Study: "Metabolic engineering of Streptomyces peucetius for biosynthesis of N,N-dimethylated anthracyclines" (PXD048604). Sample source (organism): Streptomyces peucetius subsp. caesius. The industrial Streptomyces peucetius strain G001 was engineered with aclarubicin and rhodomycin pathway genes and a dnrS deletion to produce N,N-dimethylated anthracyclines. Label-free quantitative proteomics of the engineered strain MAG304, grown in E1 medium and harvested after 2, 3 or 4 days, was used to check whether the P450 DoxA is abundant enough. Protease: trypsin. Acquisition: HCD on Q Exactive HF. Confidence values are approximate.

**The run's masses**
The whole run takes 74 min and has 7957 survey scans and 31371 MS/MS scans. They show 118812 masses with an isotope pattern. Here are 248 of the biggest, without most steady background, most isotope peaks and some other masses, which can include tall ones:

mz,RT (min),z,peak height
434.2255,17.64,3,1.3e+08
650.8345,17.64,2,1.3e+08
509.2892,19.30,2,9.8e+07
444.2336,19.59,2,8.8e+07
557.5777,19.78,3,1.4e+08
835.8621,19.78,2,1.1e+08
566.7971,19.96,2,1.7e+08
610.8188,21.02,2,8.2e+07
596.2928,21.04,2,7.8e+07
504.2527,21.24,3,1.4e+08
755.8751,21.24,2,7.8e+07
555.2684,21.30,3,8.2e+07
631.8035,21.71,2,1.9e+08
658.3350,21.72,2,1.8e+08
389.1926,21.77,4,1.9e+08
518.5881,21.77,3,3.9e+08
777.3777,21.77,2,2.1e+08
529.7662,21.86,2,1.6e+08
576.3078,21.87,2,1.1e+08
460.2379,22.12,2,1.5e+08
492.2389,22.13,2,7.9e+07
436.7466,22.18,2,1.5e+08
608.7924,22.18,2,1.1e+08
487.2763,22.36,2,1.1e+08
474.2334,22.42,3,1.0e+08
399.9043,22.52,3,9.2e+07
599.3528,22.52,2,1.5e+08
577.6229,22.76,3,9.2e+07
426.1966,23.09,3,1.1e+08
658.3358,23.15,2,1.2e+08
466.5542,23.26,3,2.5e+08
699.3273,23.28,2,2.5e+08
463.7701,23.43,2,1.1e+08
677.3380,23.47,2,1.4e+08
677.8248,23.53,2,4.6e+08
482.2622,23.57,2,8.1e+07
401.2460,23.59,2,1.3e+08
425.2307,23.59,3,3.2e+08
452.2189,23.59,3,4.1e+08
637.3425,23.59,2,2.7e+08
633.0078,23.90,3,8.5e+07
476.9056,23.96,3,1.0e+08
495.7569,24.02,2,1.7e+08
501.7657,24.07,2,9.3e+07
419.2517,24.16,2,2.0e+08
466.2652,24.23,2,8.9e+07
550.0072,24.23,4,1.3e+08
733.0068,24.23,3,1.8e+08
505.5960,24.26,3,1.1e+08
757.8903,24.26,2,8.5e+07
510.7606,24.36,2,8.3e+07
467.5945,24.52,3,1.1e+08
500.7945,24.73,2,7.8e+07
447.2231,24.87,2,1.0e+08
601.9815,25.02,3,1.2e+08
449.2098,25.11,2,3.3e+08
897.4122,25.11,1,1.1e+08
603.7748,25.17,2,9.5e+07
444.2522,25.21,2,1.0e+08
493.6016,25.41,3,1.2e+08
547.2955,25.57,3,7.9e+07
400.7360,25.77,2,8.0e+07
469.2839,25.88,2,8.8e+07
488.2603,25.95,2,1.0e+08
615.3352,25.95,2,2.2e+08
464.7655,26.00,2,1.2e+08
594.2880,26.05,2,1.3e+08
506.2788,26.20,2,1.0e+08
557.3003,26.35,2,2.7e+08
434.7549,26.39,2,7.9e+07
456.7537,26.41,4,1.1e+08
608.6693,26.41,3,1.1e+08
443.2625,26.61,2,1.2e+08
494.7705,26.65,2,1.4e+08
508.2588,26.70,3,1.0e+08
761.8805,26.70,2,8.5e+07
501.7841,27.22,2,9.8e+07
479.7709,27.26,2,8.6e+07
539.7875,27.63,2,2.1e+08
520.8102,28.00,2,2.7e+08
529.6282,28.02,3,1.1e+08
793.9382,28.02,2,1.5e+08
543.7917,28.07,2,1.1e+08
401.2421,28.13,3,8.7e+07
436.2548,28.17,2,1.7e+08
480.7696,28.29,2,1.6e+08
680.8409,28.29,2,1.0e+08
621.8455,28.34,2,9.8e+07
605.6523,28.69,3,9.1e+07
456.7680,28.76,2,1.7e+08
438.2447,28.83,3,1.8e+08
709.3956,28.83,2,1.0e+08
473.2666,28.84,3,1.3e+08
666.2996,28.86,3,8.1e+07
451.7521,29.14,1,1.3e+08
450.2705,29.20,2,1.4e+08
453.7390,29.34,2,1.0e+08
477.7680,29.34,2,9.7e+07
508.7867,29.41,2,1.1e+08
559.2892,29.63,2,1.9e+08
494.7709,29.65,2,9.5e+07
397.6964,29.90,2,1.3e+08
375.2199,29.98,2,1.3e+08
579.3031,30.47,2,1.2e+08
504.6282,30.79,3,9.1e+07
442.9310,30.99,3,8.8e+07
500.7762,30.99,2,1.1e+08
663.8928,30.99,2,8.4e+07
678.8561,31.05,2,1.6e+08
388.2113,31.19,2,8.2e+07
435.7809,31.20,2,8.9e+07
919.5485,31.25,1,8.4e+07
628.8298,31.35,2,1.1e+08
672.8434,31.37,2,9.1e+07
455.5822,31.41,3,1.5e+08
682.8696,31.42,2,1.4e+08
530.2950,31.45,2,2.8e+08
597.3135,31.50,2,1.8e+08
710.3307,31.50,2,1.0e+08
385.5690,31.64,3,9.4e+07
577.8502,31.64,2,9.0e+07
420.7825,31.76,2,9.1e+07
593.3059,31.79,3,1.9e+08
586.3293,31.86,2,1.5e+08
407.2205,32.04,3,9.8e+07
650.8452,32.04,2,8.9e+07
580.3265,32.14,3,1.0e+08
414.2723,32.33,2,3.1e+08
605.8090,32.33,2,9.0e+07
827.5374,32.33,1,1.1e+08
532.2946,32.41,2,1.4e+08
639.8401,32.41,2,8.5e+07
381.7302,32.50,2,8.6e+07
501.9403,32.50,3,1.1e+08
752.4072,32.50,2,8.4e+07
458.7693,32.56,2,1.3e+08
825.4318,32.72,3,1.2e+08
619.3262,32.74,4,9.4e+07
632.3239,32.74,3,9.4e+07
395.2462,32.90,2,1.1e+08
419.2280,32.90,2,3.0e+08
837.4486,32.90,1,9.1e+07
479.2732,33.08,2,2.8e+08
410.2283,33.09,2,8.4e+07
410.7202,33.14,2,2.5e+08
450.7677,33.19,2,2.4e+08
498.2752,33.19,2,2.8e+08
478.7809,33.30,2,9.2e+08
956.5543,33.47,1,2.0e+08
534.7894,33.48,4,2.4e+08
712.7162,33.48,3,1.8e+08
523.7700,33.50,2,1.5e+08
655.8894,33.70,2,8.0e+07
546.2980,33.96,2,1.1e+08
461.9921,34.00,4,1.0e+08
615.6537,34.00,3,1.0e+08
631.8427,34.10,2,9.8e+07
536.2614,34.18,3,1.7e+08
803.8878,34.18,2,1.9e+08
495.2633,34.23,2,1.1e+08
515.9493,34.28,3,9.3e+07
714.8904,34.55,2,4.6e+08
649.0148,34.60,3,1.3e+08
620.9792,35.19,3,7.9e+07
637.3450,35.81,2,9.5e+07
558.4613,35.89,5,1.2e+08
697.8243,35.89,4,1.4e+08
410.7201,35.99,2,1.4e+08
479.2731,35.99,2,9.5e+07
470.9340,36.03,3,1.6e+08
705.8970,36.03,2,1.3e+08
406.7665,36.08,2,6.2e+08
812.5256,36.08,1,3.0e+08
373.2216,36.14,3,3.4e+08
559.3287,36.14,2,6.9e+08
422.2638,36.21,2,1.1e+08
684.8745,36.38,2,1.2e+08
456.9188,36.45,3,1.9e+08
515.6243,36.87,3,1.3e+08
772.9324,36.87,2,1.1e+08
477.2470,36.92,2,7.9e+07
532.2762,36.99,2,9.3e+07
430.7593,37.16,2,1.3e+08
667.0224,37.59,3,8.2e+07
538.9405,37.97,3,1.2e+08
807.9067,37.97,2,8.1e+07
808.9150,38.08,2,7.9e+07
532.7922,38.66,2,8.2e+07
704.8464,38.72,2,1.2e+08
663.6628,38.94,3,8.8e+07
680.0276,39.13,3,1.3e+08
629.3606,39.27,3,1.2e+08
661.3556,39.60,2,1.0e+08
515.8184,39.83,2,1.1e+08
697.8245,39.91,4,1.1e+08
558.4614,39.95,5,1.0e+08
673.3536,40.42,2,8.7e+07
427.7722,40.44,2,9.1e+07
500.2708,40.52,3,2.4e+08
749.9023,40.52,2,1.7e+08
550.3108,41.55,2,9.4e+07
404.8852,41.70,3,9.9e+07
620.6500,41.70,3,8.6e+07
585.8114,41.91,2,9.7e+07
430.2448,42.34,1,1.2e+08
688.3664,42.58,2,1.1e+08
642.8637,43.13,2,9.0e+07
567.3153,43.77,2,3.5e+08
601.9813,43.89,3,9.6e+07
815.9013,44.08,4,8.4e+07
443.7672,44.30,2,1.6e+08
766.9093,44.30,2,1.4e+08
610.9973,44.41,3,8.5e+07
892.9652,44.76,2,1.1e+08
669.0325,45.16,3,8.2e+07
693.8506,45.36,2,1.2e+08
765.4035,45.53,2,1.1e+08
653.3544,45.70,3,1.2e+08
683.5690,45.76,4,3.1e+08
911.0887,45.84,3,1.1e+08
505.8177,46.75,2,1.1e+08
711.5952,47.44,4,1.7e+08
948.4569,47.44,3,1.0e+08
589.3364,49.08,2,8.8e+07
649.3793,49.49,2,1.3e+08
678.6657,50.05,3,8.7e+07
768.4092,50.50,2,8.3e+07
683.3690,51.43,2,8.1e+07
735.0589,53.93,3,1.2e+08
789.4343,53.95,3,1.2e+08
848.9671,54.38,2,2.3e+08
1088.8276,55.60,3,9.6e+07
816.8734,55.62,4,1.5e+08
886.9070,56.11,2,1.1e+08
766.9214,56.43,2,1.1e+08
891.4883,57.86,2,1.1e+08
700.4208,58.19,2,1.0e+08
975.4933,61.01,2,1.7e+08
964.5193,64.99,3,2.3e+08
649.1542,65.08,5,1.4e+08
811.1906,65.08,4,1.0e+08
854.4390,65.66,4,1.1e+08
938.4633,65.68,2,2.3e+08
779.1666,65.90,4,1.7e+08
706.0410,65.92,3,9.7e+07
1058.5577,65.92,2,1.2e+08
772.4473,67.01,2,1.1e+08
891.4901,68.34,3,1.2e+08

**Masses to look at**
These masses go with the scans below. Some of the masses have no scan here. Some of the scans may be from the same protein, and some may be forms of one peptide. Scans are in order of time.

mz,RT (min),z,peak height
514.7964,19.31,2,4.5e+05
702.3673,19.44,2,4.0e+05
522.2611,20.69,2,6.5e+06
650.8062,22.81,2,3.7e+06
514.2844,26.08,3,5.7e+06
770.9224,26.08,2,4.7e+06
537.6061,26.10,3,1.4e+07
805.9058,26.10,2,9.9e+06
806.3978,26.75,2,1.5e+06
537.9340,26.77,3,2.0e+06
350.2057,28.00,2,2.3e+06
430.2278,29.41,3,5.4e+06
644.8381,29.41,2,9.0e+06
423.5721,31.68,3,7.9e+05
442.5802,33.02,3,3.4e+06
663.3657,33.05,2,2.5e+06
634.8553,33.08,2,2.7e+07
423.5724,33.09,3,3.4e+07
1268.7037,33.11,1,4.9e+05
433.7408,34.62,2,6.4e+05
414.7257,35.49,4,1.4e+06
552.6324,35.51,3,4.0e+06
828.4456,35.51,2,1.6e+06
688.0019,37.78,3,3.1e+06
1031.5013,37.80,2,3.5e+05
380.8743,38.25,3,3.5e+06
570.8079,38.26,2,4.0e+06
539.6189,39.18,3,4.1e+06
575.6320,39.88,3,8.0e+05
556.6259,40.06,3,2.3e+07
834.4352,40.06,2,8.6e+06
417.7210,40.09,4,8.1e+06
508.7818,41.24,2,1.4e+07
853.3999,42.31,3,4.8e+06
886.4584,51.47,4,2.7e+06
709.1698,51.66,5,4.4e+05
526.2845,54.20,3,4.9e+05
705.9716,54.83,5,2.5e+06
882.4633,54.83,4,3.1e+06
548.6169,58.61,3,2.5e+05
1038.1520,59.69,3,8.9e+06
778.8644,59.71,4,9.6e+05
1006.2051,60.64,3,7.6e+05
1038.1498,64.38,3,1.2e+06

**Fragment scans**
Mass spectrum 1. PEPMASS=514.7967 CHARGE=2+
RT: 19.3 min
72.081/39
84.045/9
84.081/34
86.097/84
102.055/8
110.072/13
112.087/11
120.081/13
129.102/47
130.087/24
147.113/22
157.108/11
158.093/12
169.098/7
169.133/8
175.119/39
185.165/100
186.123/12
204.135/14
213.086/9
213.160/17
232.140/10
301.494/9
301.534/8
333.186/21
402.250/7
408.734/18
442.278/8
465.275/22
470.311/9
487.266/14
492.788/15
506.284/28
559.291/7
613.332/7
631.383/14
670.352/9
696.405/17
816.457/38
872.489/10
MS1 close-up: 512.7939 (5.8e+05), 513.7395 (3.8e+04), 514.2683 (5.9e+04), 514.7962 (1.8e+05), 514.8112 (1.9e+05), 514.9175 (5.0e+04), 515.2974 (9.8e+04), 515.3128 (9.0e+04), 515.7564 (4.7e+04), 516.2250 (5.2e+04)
Peak assignments:
immonium V	72.081
immonium E-18	84.045
immonium L/I	86.097
immonium E	102.055
immonium R-17	112.087
y(1)-18	157.108
y(1)-17	158.093
y(1)	175.119
y(3)	333.186
b(4)	470.311
prec-17(2+)	506.284
y(5)	559.291
b(6)	696.405
y(8)	872.489
Possible sequences: {"RVITPEGTR": "98%"}

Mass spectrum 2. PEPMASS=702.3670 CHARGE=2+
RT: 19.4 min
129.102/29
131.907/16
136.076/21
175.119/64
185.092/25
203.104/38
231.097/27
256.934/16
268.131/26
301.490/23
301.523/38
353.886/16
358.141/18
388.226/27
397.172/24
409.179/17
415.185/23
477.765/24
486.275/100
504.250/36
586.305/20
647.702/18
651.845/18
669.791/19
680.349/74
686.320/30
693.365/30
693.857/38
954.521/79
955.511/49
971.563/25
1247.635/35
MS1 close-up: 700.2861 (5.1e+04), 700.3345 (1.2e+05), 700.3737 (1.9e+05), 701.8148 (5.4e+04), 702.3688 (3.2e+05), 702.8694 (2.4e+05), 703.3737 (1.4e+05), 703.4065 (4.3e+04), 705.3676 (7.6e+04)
Peak assignments: none
Possible sequences: no reliable match

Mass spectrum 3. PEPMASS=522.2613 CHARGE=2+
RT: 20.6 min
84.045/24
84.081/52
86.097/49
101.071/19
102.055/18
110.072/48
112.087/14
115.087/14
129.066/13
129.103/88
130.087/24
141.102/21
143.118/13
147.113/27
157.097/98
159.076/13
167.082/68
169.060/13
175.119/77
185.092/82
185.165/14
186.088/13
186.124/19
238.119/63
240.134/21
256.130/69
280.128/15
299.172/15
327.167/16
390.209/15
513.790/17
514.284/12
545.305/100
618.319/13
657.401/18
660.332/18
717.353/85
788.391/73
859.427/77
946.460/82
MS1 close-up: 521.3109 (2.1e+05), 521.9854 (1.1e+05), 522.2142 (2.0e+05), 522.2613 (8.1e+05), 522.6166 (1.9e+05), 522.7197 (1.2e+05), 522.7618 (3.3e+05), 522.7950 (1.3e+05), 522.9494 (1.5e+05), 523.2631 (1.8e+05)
Peak assignments:
immonium E-18	84.045
immonium L/I	86.097
internal-AG-28	101.071
immonium E	102.055
immonium R-17	112.087
internal-AG	129.066
a(2)	157.097
internal-SA	159.076
b(2)-18	167.082
y(1)	175.119
b(2)	185.092
b(3)-18	238.119
b(3)	256.130
a(4)	299.172
b(4)	327.167
y(5)	545.305
y(6)	660.332
y(7)	717.353
y(8)	788.391
y(9)	859.427
y(10)	946.460
Possible sequences: {"PSAAGDGALER": "99%"}

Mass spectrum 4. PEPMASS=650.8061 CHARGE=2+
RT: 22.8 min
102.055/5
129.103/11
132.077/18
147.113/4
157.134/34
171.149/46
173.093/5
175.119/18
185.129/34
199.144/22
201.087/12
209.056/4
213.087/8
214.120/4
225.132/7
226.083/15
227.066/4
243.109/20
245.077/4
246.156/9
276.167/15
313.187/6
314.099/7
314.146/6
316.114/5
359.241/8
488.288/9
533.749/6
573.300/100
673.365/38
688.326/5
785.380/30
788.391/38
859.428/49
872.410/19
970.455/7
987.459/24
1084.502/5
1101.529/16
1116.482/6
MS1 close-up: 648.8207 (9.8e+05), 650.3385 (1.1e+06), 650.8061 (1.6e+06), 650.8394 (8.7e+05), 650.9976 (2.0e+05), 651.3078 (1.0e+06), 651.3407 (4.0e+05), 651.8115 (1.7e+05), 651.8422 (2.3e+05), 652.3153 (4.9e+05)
Peak assignments:
immonium E	102.055
a(2)	157.134
y(1)	175.119
b(2)	185.129
y(2)	276.167
internal-AED	316.114
y(5)	573.300
y(6)	688.326
y(7)	785.380
y(8)	872.410
y(10)	1116.482
Possible sequences: {"LAEDSPDPAETR": "99%"}
Likely co-fragmented peptide: VVNQADGQELAR (2+, m/z 650.34): b(2) 199.144, y(2) 246.156, b(3) 313.187, y(3) 359.241, y(6) 673.365, y(7) 788.391, y(8) 859.428, y(10) 1101.529

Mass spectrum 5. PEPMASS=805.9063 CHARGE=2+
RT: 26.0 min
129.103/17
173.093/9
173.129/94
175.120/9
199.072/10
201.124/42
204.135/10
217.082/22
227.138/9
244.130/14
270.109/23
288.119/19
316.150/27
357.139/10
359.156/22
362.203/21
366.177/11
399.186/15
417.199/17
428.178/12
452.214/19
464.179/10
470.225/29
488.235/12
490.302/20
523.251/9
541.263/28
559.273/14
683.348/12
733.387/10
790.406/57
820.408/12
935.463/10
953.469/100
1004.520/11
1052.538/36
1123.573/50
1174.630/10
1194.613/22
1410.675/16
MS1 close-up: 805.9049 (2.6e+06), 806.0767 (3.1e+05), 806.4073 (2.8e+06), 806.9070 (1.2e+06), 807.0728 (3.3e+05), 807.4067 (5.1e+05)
Peak assignments:
y(1)-18	129.103
internal-TA	173.093
a(2)	173.129
internal-DT-18	199.072
b(2)	201.124
y(2)	204.135
internal-DT	217.082
internal-TAA	244.130
internal-DTA-18	270.109
internal-DTA	288.119
b(3)	316.150
internal-DTAA	359.156
y(4)	362.203
b(4)-18	399.186
b(4)	417.199
internal-YGNE	464.179
b(5)-18	470.225
b(5)	488.235
y(5)	490.302
b(6)-18	541.263
b(6)	559.273
y(7)	733.387
y(8)	790.406
y(9)-18	935.463
y(9)	953.469
y(10)	1052.538
y(11)	1123.573
y(12)	1194.613
y(14)	1410.675
Possible sequences: {"SIDTAAVYGNEKGTGK": "99%"}

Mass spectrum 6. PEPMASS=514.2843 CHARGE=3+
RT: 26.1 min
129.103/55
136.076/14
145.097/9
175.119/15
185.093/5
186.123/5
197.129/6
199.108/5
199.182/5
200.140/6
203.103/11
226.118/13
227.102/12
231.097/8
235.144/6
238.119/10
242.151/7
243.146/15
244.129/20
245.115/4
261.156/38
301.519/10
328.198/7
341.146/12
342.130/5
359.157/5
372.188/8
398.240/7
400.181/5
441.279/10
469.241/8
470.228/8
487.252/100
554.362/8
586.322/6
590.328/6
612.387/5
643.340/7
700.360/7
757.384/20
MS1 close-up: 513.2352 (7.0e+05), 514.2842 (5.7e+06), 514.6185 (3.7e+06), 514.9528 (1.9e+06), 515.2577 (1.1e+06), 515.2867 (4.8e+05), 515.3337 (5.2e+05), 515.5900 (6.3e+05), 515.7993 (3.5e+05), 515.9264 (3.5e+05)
Peak assignments:
y(1)-18	129.103
internal-VP	197.129
internal-PE-28	199.108
b(2)	200.140
internal-TE-28	203.103
internal-PE	227.102
internal-TE	231.097
internal-QL	242.151
y(2)-18	243.146
y(4)(2+)	244.129
y(2)	261.156
b(3)	328.198
internal-PEN	341.146
y(3)-18	372.188
b(4)	441.279
y(4)-18	469.241
y(4)-17	470.228
y(4)	487.252
b(5)	554.362
y(5)	586.322
y(6)	643.340
y(7)	700.360
y(8)	757.384
Possible sequences: {"AKQLITEGGGVPENK": "99%"}

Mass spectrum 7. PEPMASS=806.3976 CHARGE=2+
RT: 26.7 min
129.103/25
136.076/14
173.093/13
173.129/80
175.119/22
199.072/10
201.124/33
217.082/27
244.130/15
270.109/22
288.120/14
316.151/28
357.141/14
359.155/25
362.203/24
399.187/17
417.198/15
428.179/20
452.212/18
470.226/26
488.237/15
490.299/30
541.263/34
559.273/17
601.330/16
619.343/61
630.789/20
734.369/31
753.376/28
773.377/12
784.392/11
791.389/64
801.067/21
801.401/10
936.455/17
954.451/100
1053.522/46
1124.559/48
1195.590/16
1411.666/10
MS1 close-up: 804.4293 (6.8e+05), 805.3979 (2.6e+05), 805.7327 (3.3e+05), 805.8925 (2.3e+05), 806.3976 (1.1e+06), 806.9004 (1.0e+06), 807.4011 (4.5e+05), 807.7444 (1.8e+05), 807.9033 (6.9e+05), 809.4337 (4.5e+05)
Against scan 5, the neutral mass is about 0.98 Da heavier. Recurring here: scan 5's b(2), b(3), b(4), b(5), b(6), y(4) and y(5). Moved by the same mass: that scan's y(7) to 734.369, y(8) to 791.389, y(9) to 954.451, y(10) to 1053.522, y(11) to 1124.559.
Peak assignments:
y(1)-18	129.103
immonium Y	136.076
internal-TA	173.093
a(2)	173.129
internal-DT-18	199.072
b(2)	201.124
internal-DT	217.082
internal-TAA	244.130
internal-DTA-18	270.109
internal-DTA	288.120
b(3)	316.151
internal-DTAA	359.155
y(4)	362.203
b(4)-18	399.187
b(4)	417.198
b(5)-18	470.226
b(5)	488.237
y(5)	490.299
b(6)-18	541.263
b(6)	559.273
y(6)-18	601.330
y(6)	619.343
y(7)	734.369
y(8)-18	773.377
y(8)	791.389
y(9)	954.451
y(10)	1053.522
y(11)	1124.559
y(12)	1195.590
y(14)	1411.666
Possible sequences: {"SIDTAAVYGN[Deamidated]EKGTGK": "99%"}

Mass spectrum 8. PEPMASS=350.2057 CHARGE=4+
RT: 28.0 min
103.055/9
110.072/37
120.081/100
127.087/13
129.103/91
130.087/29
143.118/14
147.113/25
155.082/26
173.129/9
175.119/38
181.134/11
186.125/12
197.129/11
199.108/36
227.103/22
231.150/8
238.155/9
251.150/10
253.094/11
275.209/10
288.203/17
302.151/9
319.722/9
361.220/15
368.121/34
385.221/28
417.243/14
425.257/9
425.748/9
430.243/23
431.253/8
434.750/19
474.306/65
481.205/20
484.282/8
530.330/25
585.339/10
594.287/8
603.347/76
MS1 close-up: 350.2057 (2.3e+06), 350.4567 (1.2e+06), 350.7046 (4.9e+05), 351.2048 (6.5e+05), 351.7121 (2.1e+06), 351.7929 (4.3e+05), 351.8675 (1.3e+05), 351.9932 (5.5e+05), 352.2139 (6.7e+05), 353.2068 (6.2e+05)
Peak assignments:
immonium H	110.072
immonium F	120.081
y(1)-18	129.103
y(1)-17	130.087
y(1)	147.113
b(2)	186.125
y(2)	275.209
internal-GPF	302.151
y(5)(2+)	319.722
internal-DDH	368.121
y(7)-18(2+)	425.748
b(4)	430.243
y(7)(2+)	434.750
internal-DDHL	481.205
y(8)(2+)	484.282
Possible sequences: {"KGPFVDDHLIKK selected as M+1": "99%"}
Protein: Small ribosomal subunit protein uS19 (rpsS, A0ABY6IAB1)

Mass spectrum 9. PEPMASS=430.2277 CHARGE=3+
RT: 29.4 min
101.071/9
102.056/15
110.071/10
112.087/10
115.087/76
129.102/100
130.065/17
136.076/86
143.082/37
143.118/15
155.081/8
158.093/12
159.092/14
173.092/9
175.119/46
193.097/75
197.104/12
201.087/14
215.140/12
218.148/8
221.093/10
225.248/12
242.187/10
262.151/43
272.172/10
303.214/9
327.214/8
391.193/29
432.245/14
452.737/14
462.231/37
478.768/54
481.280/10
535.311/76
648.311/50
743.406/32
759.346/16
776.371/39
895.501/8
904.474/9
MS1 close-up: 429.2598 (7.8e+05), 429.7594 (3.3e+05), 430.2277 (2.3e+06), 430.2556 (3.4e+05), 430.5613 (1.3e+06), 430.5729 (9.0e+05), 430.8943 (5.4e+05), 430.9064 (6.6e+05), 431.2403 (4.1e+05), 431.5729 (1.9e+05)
Peak assignments:
immonium Q	101.071
immonium E	102.056
immonium R-17	112.087
a(2)	115.087
b(2)	143.082
y(1)-17	158.093
immonium W	159.092
y(1)	175.119
y(2)	262.151
y(3)	391.193
y(7)(2+)	452.737
y(4)	462.231
y(5)	648.311
y(6)-17	759.346
y(6)	776.371
y(7)	904.474
Possible sequences: {"AAELKQWAESR": "99%"}

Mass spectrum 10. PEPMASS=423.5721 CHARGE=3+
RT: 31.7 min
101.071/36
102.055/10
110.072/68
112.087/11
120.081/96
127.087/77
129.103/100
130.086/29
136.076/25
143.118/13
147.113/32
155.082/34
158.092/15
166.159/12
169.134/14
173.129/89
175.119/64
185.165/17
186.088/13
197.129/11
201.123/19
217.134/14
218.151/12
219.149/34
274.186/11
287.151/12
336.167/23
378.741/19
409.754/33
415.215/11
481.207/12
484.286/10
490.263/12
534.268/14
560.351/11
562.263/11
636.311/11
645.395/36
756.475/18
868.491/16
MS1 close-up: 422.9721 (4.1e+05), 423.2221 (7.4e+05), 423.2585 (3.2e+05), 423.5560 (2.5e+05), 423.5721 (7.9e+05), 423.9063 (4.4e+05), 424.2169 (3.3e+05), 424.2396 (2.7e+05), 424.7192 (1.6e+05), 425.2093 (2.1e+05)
Peak assignments:
immonium H	110.072
immonium F	120.081
a(2)	127.087
y(1)-18	129.103
y(1)-17	130.086
y(1)	147.113
b(2)	155.082
internal-DDHL	481.207
y(8)(2+)	484.286
y(7)	868.491
Possible sequences: {"GPFVDDHLIKK": "90%"}
Protein: Small ribosomal subunit protein uS19 (rpsS, A0ABY6IAB1)

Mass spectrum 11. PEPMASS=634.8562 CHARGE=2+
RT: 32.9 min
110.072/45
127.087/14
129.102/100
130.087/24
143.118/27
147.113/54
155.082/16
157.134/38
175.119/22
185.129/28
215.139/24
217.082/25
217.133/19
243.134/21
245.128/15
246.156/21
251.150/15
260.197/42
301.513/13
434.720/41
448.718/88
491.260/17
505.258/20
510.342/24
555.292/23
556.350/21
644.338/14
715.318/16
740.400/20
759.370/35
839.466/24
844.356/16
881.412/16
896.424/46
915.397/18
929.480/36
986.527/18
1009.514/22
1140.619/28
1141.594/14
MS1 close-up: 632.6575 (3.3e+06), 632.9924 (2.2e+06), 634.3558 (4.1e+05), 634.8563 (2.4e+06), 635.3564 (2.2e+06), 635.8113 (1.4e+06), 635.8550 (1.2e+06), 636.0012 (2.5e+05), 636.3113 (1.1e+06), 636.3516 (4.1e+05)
Peak assignments:
immonium H	110.072
internal-GP-28	127.087
y(1)-18	129.102
y(1)-17	130.087
y(1)	147.113
internal-GP	155.082
internal-PF-28	217.133
internal-PF	245.128
internal-HL	251.150
y(2)	260.197
b(8)(2+)	448.718
b(9)(2+)	505.258
y(4)	510.342
b(6)	644.338
y(6)	740.400
b(7)	759.370
y(7)	839.466
b(8)	896.424
y(8)	986.527
b(9)	1009.514
y(10)	1140.619
Possible sequences: {"KGPFVDDHLIK": "99%"}
Protein: Small ribosomal subunit protein uS19 (rpsS, A0ABY6IAB1)

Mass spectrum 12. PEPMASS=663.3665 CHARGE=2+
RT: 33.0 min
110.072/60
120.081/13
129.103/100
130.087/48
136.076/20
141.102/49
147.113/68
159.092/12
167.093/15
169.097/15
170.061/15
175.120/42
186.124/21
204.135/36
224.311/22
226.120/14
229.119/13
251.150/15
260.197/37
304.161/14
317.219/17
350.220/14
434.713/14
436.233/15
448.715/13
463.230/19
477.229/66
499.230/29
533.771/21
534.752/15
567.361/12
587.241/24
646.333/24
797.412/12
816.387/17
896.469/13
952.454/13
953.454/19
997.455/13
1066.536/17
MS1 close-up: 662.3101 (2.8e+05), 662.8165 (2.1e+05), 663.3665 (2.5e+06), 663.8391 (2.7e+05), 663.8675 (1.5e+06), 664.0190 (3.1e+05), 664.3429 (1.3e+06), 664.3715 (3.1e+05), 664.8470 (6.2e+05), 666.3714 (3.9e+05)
Relative to scan 11, this peptide measures about 57.02 Da heavier. Shared peaks include scan 11's y(1) and y(2). Shifted by that mass, divided by the ion's charge: scan 11's b(8) to 953.454, b(8)(2+) to 477.229, b(9) to 1066.536, b(9)(2+) to 533.771, y(4) to 567.361.
Peak assignments:
immonium H	110.072
immonium F	120.081
y(1)-18	129.103
y(1)-17	130.087
y(1)	147.113
b(2)-17	169.097
b(2)	186.124
y(2)	260.197
b(8)(2+)	477.229
b(9)(2+)	533.771
y(4)	567.361
y(6)	797.412
b(8)	953.454
b(9)	1066.536
Possible sequences: {"KGPFVDDH[Carbamidomethyl]LIK": "60%", "KGPFVD[Carbamidomethyl]DHLIK": "5%", "KGPFVDD[Carbamidomethyl]HLIK": "5%"}
Protein: Small ribosomal subunit protein uS19 (rpsS, A0ABY6IAB1), if the peptide is right

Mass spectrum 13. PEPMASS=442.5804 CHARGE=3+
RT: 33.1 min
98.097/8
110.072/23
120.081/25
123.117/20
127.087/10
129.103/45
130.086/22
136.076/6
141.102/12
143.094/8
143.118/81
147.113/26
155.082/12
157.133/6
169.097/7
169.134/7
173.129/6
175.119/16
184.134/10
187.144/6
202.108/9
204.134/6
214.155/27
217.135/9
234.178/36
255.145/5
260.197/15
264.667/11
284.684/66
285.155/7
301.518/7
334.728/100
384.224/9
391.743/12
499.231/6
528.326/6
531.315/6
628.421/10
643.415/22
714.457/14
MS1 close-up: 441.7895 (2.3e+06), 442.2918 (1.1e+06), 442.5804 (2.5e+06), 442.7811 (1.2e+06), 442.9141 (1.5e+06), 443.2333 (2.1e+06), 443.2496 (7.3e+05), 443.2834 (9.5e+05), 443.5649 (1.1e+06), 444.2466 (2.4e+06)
Peak assignments:
immonium H	110.072
immonium F	120.081
y(1)-18	129.103
y(1)-17	130.086
y(1)	147.113
b(2)-17	169.097
y(3)(2+)	187.144
y(2)	260.197
Possible sequences: {"KGPFVDDH[Carbamidomethyl]LIK": "15%", "K[Carbamidomethyl]GPFVDDHLIK": "10%", "[Carbamidomethyl]-KGPFVDDHLIK": "5%"}
Protein: Small ribosomal subunit protein uS19 (rpsS, A0ABY6IAB1), if the peptide is right

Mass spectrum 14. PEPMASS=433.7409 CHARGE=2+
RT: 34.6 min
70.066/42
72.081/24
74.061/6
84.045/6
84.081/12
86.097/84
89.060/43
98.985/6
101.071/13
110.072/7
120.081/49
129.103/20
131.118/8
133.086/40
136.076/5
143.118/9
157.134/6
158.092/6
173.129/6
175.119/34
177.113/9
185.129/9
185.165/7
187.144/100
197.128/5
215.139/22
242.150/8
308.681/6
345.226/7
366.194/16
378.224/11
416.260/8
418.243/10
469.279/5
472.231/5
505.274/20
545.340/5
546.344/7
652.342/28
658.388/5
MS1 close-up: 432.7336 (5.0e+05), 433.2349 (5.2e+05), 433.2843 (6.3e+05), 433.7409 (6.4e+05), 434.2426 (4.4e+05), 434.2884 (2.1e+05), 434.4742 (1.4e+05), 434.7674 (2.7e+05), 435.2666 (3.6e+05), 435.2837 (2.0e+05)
Peak assignments:
immonium V	72.081
immonium L/I	86.097
immonium F	120.081
y(1)-17	158.092
y(1)	175.119
y(3)	345.226
y(5)	545.340
Possible sequences: {"SSFSLAVR": "40%"}

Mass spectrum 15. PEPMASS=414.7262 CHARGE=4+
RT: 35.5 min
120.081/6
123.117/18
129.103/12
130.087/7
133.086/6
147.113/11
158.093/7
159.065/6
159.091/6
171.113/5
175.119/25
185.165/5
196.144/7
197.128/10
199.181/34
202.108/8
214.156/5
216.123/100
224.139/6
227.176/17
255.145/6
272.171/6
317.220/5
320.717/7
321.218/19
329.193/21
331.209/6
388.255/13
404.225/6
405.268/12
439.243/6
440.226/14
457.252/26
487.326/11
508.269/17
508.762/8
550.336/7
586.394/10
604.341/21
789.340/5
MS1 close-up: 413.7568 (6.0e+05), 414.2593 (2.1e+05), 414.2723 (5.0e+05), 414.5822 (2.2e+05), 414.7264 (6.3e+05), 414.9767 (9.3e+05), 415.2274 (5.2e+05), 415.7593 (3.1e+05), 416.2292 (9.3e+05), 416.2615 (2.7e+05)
Peak assignments:
y(1)-17	158.093
immonium W	159.091
y(1)	175.119
a(2)	199.181
b(2)	227.176
y(2)-17	255.145
y(2)	272.171
y(3)	329.193
y(4)-18	439.243
y(4)-17	440.226
y(4)	457.252
Possible sequences: {"LLVHHWDNALQGPR": "90%"}
Protein: FAD-dependent oxidoreductase (OGH68_09220, A0ABY6I7D4)
Likely co-fragmented peptide: QLVVAGIK (2+, m/z 414.27): y(1) 147.113, y(3) 317.220, y(4) 388.255, y(5) 487.326, y(6) 586.394

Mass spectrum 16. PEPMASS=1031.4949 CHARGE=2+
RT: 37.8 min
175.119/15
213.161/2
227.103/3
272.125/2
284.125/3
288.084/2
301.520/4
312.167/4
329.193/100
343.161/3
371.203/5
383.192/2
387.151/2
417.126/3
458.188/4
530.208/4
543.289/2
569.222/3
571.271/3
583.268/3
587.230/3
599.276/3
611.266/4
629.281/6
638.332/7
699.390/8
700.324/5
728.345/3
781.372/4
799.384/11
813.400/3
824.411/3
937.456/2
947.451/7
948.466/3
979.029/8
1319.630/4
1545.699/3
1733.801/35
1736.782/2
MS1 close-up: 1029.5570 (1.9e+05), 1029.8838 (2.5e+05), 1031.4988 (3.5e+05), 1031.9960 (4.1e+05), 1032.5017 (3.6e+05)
Peak assignments:
y(1)	175.119
internal-PE	227.103
internal-PEG	284.125
y(3)-17	312.167
y(3)	329.193
internal-DVR	371.203
internal-PEGV	383.192
b(6)	571.271
y(11)(2+)	638.332
y(6)	699.390
y(15)(2+)	824.411
y(17)(2+)	937.456
b(16)	1733.801
Possible sequences: {"STPEGVTDYVQADVRDPGR": "90%"}

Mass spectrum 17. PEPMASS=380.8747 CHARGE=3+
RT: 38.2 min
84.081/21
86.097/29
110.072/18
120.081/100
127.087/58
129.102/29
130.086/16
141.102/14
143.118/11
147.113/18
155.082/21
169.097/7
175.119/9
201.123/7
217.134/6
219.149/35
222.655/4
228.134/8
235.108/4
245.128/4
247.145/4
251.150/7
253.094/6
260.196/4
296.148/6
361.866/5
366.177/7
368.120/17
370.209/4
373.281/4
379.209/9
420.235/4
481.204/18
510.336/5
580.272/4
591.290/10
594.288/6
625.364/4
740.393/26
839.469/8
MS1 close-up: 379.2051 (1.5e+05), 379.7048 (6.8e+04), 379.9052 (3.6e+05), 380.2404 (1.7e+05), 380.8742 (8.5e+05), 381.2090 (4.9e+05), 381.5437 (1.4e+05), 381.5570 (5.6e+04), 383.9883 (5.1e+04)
Relative to scan 10, the neutral mass is about 128.09 Da lighter. The peaks in common include that scan's b(2) and y(1). Moved by the same mass, divided by the ion's charge: scan 10's y(7) to 740.393 (y(6) here), y(8)(2+) to 420.235 (y(7)(2+) here).
Peak assignments:
immonium K-17	84.081
immonium L/I	86.097
immonium H	110.072
immonium F	120.081
a(2)	127.087
y(1)-18	129.102
y(1)-17	130.086
y(1)	147.113
b(2)	155.082
internal-PF-28	217.134
internal-FV-28	219.149
internal-PF	245.128
internal-FV	247.145
internal-HL	251.150
internal-DH	253.094
y(2)	260.196
y(9)(3+)	361.866
internal-DHL	366.177
internal-DDH	368.120
y(3)	373.281
y(7)(2+)	420.235
internal-DDHL	481.204
y(4)	510.336
y(5)	625.364
y(6)	740.393
y(7)	839.469
Possible sequences: {"GPFVDDHLIK": "99%"}
Protein: Small ribosomal subunit protein uS19 (rpsS, A0ABY6IAB1)

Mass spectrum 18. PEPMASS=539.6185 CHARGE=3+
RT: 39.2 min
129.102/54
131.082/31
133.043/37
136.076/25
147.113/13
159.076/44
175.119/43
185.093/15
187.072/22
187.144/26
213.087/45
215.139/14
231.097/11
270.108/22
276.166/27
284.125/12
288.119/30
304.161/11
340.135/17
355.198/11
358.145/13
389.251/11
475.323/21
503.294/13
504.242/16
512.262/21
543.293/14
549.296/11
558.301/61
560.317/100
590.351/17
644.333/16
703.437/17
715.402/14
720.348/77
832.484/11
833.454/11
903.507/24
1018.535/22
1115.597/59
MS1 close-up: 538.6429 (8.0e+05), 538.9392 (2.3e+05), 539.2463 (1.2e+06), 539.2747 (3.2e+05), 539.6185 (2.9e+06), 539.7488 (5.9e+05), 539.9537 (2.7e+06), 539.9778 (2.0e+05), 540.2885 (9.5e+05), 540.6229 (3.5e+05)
Peak assignments:
y(1)-18	129.102
a(2)	131.082
y(1)	147.113
b(2)	159.076
b(3)-18	270.108
internal-PDA	284.125
b(3)	288.119
y(4)	475.323
y(10)-18(2+)	549.296
y(10)(2+)	558.301
y(5)	590.351
y(6)	703.437
y(7)	832.484
y(8)	903.507
y(9)	1018.535
y(10)	1115.597
Possible sequences: {"TGETLPDAELDSLKK": "99%"}

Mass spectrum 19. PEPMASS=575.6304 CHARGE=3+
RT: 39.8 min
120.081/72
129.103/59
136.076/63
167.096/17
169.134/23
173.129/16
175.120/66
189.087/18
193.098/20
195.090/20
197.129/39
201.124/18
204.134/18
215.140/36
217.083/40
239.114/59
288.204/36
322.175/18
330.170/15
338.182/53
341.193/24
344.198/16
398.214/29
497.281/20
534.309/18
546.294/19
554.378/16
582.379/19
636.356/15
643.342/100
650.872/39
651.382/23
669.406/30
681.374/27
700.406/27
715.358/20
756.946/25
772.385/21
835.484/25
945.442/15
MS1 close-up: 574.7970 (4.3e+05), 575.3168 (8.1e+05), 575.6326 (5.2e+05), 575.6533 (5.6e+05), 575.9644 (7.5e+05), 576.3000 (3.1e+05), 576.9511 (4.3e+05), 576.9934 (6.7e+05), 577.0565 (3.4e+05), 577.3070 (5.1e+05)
Peak assignments:
immonium F	120.081
y(1)-18	129.103
b(2)	239.114
b(3)	338.182
y(2)	341.193
internal-PVF	344.198
y(3)	398.214
y(4)	497.281
b(5)	534.309
b(6)	681.374
y(6)	715.358
y(8)	945.442
Possible sequences: {"THVPVFVTESMVGH[Carbamidomethyl]K": "55%", "THVPVFVTESMVGHK[Carbamidomethyl]": "20%"}
Protein: Small ribosomal subunit protein uS19 (rpsS, A0ABY6IAB1), if the peptide is right

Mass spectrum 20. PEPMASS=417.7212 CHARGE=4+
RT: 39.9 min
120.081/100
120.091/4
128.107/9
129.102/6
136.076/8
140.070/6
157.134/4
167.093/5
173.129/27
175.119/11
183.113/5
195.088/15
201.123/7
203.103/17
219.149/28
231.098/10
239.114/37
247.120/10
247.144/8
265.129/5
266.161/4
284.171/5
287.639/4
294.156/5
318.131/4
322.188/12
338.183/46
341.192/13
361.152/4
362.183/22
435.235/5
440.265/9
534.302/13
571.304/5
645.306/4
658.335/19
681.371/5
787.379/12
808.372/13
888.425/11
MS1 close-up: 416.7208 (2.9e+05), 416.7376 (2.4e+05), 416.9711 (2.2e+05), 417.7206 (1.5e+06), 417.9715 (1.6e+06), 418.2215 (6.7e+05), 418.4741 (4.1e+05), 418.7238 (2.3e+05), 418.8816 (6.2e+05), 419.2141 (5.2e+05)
Peak assignments:
immonium F	120.081
y(1)-18	129.102
internal-GH-28	167.093
internal-VT-28	173.129
internal-VT-18	183.113
internal-GH	195.088
internal-VT	201.123
internal-TE-28	203.103
internal-VF-28	219.149
internal-TE	231.098
b(2)	239.114
internal-VF	247.144
y(2)-18	266.161
y(2)	284.171
internal-VGH	294.156
internal-TES	318.131
b(3)	338.183
y(3)	341.192
b(4)	435.235
y(4)	440.265
b(5)	534.302
y(5)	571.304
y(6)	658.335
b(6)	681.371
y(7)	787.379
y(8)	888.425
Possible sequences: {"THVPVFVTESMVGHK": "99%"}
Protein: Small ribosomal subunit protein uS19 (rpsS, A0ABY6IAB1)

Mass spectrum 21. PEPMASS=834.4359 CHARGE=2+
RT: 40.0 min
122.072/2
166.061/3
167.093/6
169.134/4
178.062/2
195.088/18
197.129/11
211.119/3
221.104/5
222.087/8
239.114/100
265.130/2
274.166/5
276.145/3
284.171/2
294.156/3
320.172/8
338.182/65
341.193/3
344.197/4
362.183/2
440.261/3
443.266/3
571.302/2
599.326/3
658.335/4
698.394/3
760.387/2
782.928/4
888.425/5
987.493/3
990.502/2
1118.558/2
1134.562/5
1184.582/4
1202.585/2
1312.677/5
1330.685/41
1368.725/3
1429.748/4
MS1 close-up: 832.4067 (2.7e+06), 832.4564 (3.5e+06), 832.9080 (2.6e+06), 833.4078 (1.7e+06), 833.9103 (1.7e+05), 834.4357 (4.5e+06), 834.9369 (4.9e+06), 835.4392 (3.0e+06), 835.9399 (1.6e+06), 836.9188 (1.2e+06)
The same neutral mass as scan 20, in a different charge state and at about the same time. Shared peaks include that scan's b(2), b(3), y(2), y(3), y(4), y(5), y(6) and y(8).
Peak assignments:
internal-GH-28	167.093
internal-VP-28	169.134
internal-GH	195.088
internal-VP	197.129
a(2)	211.119
b(2)-18	221.104
b(2)	239.114
y(2)	284.171
internal-VGH	294.156
b(3)-18	320.172
b(3)	338.182
y(3)	341.193
internal-PVF	344.197
y(4)	440.261
internal-VPVF	443.266
y(5)	571.302
y(6)	658.335
y(8)	888.425
y(9)	987.493
y(10)	1134.562
y(12)-18	1312.677
y(12)	1330.685
y(13)	1429.748
Possible sequences: {"THVPVFVTESMVGHK": "99%"}
Protein: Small ribosomal subunit protein uS19 (rpsS, A0ABY6IAB1)

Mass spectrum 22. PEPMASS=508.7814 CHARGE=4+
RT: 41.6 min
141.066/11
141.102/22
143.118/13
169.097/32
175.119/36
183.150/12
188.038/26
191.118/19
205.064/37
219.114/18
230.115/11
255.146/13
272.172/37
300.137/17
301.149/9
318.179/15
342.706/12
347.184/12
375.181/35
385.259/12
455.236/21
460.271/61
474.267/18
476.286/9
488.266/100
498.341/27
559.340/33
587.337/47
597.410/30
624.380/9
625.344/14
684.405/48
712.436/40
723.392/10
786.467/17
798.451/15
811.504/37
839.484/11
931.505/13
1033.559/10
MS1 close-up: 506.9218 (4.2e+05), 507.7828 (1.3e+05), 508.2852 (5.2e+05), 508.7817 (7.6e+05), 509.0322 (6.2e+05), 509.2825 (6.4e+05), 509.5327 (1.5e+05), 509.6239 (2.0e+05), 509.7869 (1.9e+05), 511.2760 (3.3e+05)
Peak assignments:
internal-PAM	300.137
y(3)-17	301.149
y(3)	318.179
a(3)	347.184
b(3)	375.181
y(4)	455.236
a(4)	460.271
b(4)	488.266
a(5)	559.340
b(5)	587.337
y(6)	625.344
y(14)(2+)	723.392
y(8)	839.484
y(10)	1033.559
Possible sequences: {"RSMIVPAMLGHTIAVHNGK": "90%"}
Protein: Small ribosomal subunit protein uS19 (rpsS, A0ABY6IAB1)

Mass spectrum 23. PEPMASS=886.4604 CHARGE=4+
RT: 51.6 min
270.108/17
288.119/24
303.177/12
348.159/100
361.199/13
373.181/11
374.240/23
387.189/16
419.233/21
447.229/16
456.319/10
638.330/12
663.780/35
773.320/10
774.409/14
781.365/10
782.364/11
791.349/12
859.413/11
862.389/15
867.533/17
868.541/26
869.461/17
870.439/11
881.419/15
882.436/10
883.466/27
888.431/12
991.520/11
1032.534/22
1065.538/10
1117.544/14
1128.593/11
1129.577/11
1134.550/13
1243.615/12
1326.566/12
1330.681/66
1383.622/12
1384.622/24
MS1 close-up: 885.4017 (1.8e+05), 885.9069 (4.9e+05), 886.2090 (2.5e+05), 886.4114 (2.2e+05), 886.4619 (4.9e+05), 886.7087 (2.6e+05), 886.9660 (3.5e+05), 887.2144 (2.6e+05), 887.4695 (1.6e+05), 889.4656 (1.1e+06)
Peak assignments:
b(3)	348.159
a(4)	419.233
b(4)	447.229
y(8)	888.431
y(29)(3+)	1032.534
y(30)(3+)	1065.538
y(10)-17	1117.544
y(21)-17(2+)	1129.577
y(10)	1134.550
y(12)	1330.681
Possible sequences: {"SM[Oxidation]IVPAMLGHTIAVHN[Deamidated]GKTHVPVFVTESMVGHK selected as M+1": "60%"}
Protein: Small ribosomal subunit protein uS19 (rpsS, A0ABY6IAB1), if the peptide is right

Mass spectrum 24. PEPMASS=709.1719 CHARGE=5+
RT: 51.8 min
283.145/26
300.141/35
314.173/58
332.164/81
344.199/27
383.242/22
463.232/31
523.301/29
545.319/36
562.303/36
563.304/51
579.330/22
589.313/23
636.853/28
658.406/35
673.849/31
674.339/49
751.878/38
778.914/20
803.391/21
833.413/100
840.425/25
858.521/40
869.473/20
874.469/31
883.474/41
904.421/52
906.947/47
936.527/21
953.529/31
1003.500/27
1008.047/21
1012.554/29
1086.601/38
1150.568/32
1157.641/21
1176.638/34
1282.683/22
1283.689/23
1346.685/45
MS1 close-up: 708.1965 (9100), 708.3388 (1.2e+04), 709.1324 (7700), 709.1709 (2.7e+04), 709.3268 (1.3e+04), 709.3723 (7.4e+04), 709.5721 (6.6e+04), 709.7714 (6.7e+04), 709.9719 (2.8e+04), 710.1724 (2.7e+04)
Peak assignments:
internal-PAM	300.141
b(3)	332.164
internal-PVF	344.199
y(5)-64	523.301
y(12)(2+)	673.849
y(6)	674.339
y(7)	803.391
y(15)-18(2+)	833.413
y(8)-64	840.425
y(8)	904.421
y(9)	1003.500
y(10)	1150.568
y(12)	1346.685
Possible sequences: {"SMIVPAMLGHTIAVHN[Deamidated]GKTHVPVFVTESM[Oxidation]VGHK": "45%", "SMIVPAMLGHTIAVHNGKTHVPVFVTESM[Oxidation]VGHK selected as M+1": "10%"}
Protein: Small ribosomal subunit protein uS19 (rpsS, A0ABY6IAB1), if the peptide is right

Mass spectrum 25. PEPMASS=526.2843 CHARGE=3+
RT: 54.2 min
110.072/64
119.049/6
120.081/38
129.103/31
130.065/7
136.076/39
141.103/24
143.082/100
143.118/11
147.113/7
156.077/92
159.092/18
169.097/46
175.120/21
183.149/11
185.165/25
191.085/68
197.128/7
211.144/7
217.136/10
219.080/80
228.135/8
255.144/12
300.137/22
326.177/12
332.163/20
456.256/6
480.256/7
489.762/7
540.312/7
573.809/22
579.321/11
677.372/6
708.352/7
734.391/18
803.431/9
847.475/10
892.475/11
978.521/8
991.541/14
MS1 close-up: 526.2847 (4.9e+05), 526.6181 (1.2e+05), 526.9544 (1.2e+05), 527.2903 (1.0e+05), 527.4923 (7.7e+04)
Peak assignments:
immonium H	110.072
internal-PA-28	141.103
y(1)	156.077
internal-PA	169.097
a(2)	191.085
internal-VP	197.128
b(2)	219.080
y(2)	255.144
internal-PAM	300.137
y(3)	326.177
b(3)	332.163
y(9)(2+)	489.762
y(5)	540.312
y(11)(2+)	573.809
y(6)	677.372
y(7)	734.391
y(8)	847.475
y(9)	978.521
Possible sequences: {"SMIVPAMLGHTIAVH": "99%"}
Protein: Small ribosomal subunit protein uS19 (rpsS, A0ABY6IAB1)

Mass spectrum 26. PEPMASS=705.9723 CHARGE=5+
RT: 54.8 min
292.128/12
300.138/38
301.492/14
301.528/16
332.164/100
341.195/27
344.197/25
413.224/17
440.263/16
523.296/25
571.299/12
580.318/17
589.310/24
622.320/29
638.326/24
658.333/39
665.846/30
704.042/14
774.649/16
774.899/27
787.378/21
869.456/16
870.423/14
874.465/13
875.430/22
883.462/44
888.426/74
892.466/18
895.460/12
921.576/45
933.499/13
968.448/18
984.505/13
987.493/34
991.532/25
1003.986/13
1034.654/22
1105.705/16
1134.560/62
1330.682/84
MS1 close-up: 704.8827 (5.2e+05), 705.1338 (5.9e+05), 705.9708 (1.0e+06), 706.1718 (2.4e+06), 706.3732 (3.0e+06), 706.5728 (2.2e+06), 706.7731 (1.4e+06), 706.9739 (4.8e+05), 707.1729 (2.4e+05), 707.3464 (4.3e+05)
Compared with scan 21, this peptide measures about 1857.97 Da heavier. The peaks in common include scan 21's y(3), y(4), y(5), y(6), y(8), y(9), y(10) and y(12).
Peak assignments:
internal-PAM	300.138
b(3)	332.164
y(3)	341.195
internal-PVF	344.197
b(4)-18	413.224
y(4)	440.263
y(5)	571.299
y(6)	658.333
y(12)(2+)	665.846
y(14)-18(2+)	774.899
y(7)	787.378
y(8)-18	870.423
y(8)	888.426
y(18)(2+)	984.505
y(9)	987.493
y(10)	1134.560
y(12)	1330.682
Possible sequences: {"SMIVPAMLGHTIAVHN[Deamidated]GKTHVPVFVTESMVGHK": "80%"}
Protein: Small ribosomal subunit protein uS19 (rpsS, A0ABY6IAB1), if the peptide is right

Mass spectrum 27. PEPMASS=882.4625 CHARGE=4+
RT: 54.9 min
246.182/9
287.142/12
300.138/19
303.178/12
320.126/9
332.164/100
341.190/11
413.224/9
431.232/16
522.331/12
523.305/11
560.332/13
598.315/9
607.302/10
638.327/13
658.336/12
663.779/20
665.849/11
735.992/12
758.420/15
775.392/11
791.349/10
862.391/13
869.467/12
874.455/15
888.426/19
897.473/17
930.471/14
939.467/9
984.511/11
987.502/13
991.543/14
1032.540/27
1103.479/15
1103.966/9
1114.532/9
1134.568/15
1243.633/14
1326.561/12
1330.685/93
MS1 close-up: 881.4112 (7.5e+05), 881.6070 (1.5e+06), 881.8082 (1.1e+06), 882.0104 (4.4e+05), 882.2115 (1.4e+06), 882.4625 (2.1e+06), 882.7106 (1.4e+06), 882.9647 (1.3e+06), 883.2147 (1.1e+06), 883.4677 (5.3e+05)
Peak assignments:
internal-PAM	300.138
b(3)	332.164
y(3)	341.190
b(4)-18	413.224
b(4)	431.232
internal-PAMLGH	607.302
y(6)	658.336
y(12)(2+)	665.849
y(14)-17(2+)	775.392
y(8)	888.426
y(18)(2+)	984.511
y(9)	987.502
y(29)(3+)	1032.540
y(10)	1134.568
y(12)	1330.685
Possible sequences: {"SMIVPAMLGHTIAVHN[Deamidated]GKTHVPVFVTESMVGHK selected as M+1": "90%"}
Protein: Small ribosomal subunit protein uS19 (rpsS, A0ABY6IAB1)

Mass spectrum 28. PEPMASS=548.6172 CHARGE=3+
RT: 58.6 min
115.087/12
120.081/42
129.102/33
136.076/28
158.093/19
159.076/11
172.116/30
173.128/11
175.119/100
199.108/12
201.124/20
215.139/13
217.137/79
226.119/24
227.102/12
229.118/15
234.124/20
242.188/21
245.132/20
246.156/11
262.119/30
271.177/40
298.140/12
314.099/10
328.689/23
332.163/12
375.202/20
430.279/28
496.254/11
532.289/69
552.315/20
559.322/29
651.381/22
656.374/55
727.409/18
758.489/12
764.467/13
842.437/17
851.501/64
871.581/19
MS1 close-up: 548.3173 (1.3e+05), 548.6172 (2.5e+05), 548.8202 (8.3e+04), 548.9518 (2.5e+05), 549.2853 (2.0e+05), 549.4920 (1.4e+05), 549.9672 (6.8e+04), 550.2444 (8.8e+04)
Peak assignments:
y(1)-17	158.093
y(1)	175.119
a(2)	217.137
b(2)	245.132
y(2)	246.156
internal-APE	298.140
y(6)(2+)	328.689
a(3)	332.163
y(4)	430.279
y(5)	559.322
y(6)	656.374
y(7)	727.409
y(8)	842.437
Possible sequences: {"MLDESLLDAPEALAR": "99%"}
Likely co-fragmented peptide: MLSLVTYLR (2+, m/z 548.32): y(4) 552.315, y(5) 651.381, y(6) 764.467, y(7) 851.501

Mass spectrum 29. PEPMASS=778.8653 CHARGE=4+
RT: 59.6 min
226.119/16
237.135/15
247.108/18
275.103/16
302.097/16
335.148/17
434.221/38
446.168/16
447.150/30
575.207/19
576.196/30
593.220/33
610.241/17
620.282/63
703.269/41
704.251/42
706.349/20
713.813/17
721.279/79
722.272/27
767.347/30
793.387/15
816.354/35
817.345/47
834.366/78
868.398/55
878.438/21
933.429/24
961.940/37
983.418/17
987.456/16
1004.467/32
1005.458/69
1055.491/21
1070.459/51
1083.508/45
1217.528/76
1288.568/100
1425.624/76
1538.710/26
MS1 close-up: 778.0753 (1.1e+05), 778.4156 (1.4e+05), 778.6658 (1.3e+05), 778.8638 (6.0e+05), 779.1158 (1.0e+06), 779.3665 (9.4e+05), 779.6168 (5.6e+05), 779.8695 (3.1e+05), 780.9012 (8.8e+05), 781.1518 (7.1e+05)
Peak assignments:
b(2)-17	275.103
internal-GDE	302.097
y(2)	335.148
y(3)	434.221
b(4)-18	446.168
b(4)-17	447.150
b(5)-18	575.207
b(5)-17	576.196
b(5)	593.220
y(5)	620.282
b(6)-18	703.269
b(6)-17	704.251
b(6)	721.279
y(6)	767.347
b(7)-18	816.354
b(7)-17	817.345
b(7)	834.366
y(7)	868.398
y(16)(2+)	933.429
y(17)(2+)	961.940
y(8)	983.418
b(9)	1004.467
y(18)(2+)	1005.458
y(9)	1070.459
y(20)(2+)	1083.508
y(10)	1217.528
y(11)	1288.568
y(12)	1425.624
y(13)	1538.710
Possible sequences: {"QYGDEQIIGVSGPTELHAFSDTFGEVC[Carbamidomethyl]R": "99%"}

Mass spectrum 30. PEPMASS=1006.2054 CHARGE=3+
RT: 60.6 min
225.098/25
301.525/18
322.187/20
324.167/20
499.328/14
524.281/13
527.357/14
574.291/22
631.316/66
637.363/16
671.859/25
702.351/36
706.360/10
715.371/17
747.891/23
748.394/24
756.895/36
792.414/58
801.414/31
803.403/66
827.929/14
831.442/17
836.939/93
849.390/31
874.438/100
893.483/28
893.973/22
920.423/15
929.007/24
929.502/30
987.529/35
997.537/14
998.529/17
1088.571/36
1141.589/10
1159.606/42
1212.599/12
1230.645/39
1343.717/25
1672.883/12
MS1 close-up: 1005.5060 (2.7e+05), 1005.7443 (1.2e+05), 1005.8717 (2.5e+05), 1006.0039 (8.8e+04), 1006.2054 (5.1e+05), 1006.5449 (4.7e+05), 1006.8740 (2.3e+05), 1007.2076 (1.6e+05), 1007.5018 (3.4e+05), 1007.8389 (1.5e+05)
Peak assignments:
b(2)	225.098
b(3)	324.167
b(5)	524.281
y(5)	574.291
y(6)	631.316
b(6)	637.363
b(13)(2+)	671.859
y(7)	702.351
b(14)-18(2+)	706.360
b(14)(2+)	715.371
b(15)-18(2+)	756.895
b(16)-18(2+)	792.414
b(16)(2+)	801.414
y(8)	803.403
b(17)-18(2+)	827.929
b(8)	831.442
b(17)(2+)	836.939
y(9)	874.438
b(18)(2+)	893.483
b(19)(2+)	929.007
b(19)(2+)+i	929.502
y(10)	987.529
y(11)	1088.571
y(12)-18	1141.589
y(12)	1159.606
y(13)	1230.645
y(14)	1343.717
b(17)	1672.883
Possible sequences: {"SHVTVLGHPLTAESTAAIAATIATAGGNIDR selected as M+1": "99%"}

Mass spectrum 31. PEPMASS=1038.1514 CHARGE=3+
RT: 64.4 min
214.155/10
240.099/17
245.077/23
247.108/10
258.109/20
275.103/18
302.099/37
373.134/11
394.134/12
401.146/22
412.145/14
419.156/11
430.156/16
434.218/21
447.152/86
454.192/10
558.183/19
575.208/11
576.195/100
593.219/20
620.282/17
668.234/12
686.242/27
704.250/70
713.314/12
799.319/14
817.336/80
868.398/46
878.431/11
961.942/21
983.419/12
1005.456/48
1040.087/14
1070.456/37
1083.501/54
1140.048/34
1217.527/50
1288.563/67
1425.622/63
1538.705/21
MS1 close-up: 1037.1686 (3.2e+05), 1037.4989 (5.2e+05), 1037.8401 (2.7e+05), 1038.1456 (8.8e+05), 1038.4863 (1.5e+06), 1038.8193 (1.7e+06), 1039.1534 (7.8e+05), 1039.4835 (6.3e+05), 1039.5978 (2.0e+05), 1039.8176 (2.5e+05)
Same neutral mass as scan 29, at another charge, but 5 min later. The peaks in common include that scan's y(9), y(10), y(11), y(12), y(13), y(17)(2+), y(18)(2+) and y(20)(2+).
Peak assignments:
internal-EQ-18	240.099
internal-DE	245.077
internal-EQ	258.109
b(2)-17	275.103
internal-GDE	302.099
internal-DEQ	373.134
internal-GDEQ	430.156
y(3)	434.218
b(4)-17	447.152
b(5)-18	575.208
b(5)-17	576.195
b(5)	593.219
y(5)	620.282
b(6)-17	704.250
y(12)(2+)	713.314
b(7)-17	817.336
y(7)	868.398
y(17)(2+)	961.942
y(8)	983.419
y(18)(2+)	1005.456
y(9)	1070.456
y(20)(2+)	1083.501
y(21)(2+)	1140.048
y(10)	1217.527
y(11)	1288.563
y(12)	1425.622
y(13)	1538.705
Possible sequences: {"QYGDEQIIGVSGPTELHAFSDTFGEVC[Carbamidomethyl]R": "99%"}

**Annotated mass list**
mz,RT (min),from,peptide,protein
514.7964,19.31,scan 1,RVITPEGTR,-
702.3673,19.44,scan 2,unlabelled,-
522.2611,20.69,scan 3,PSAAGDGALER,-
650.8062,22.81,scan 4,LAEDSPDPAETR,-
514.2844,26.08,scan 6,AKQLITEGGGVPENK,-
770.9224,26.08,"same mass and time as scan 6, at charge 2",AKQLITEGGGVPENK,-
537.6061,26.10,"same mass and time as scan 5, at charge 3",SIDTAAVYGNEKGTGK,-
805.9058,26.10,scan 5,SIDTAAVYGNEKGTGK,-
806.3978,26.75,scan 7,SIDTAAVYGN[Deamidated]EKGTGK,-
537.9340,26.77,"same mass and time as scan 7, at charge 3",SIDTAAVYGN[Deamidated]EKGTGK,-
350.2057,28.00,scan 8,KGPFVDDHLIKK selected as M+1,rpsS
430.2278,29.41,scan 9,AAELKQWAESR,-
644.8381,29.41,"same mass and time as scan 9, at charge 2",AAELKQWAESR,-
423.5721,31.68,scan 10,GPFVDDHLIKK,rpsS
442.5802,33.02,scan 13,KGPFVDDH[Carbamidomethyl]LIK (only a guess),"rpsS, if the peptide is right"
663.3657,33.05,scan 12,KGPFVDDH[Carbamidomethyl]LIK (uncertain),"rpsS, if the peptide is right"
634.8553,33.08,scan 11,KGPFVDDHLIK,rpsS
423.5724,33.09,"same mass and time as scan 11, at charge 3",KGPFVDDHLIK,rpsS
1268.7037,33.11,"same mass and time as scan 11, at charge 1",KGPFVDDHLIK,rpsS
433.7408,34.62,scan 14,SSFSLAVR (only a guess),-
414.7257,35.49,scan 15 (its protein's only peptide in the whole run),LLVHHWDNALQGPR,FAD-dependent oxidoreductase (A0ABY6I7D4) (rests on one peptide)
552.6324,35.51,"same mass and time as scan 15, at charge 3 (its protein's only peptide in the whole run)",LLVHHWDNALQGPR,FAD-dependent oxidoreductase (A0ABY6I7D4) (rests on one peptide)
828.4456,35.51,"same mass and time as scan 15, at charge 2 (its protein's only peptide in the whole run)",LLVHHWDNALQGPR,FAD-dependent oxidoreductase (A0ABY6I7D4) (rests on one peptide)
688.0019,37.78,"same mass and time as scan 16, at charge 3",STPEGVTDYVQADVRDPGR,-
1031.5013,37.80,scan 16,STPEGVTDYVQADVRDPGR,-
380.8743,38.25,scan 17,GPFVDDHLIK,rpsS
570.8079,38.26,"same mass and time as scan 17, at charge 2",GPFVDDHLIK,rpsS
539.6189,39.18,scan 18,TGETLPDAELDSLKK,-
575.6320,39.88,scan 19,THVPVFVTESMVGH[Carbamidomethyl]K (uncertain),"rpsS, if the peptide is right"
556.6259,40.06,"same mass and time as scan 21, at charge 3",THVPVFVTESMVGHK,rpsS
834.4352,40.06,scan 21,THVPVFVTESMVGHK,rpsS
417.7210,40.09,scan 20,THVPVFVTESMVGHK,rpsS
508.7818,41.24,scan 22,RSMIVPAMLGHTIAVHNGK,rpsS
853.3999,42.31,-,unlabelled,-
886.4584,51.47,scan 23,SM[Oxidation]IVPAMLGHTIAVHN[Deamidated]GKTHVPVFVTESMVGHK selected as M+1 (uncertain),"rpsS, if the peptide is right"
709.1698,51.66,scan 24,SMIVPAMLGHTIAVHN[Deamidated]GKTHVPVFVTESM[Oxidation]VGHK (only a guess),"rpsS, if the peptide is right"
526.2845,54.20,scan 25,SMIVPAMLGHTIAVH,rpsS
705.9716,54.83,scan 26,SMIVPAMLGHTIAVHN[Deamidated]GKTHVPVFVTESMVGHK (uncertain),"rpsS, if the peptide is right"
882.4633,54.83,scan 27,SMIVPAMLGHTIAVHN[Deamidated]GKTHVPVFVTESMVGHK selected as M+1,rpsS
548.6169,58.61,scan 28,MLDESLLDAPEALAR,-
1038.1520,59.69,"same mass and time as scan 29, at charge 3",QYGDEQIIGVSGPTELHAFSDTFGEVC[Carbamidomethyl]R,-
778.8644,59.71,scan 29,QYGDEQIIGVSGPTELHAFSDTFGEVC[Carbamidomethyl]R,-
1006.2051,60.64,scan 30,SHVTVLGHPLTAESTAAIAATIATAGGNIDR selected as M+1,-
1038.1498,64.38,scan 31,QYGDEQIIGVSGPTELHAFSDTFGEVC[Carbamidomethyl]R,-

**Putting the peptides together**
- Scans 8, 10, 11, 17, 20, 21, 22, 25 and 27: 8 peptides of Small ribosomal subunit protein uS19 (rpsS, A0ABY6IAB1). These scans cover residues 7-18 and 37-70 of its 93 residues. Scans 12, 13, 19, 23, 24 and 26 may belong here too.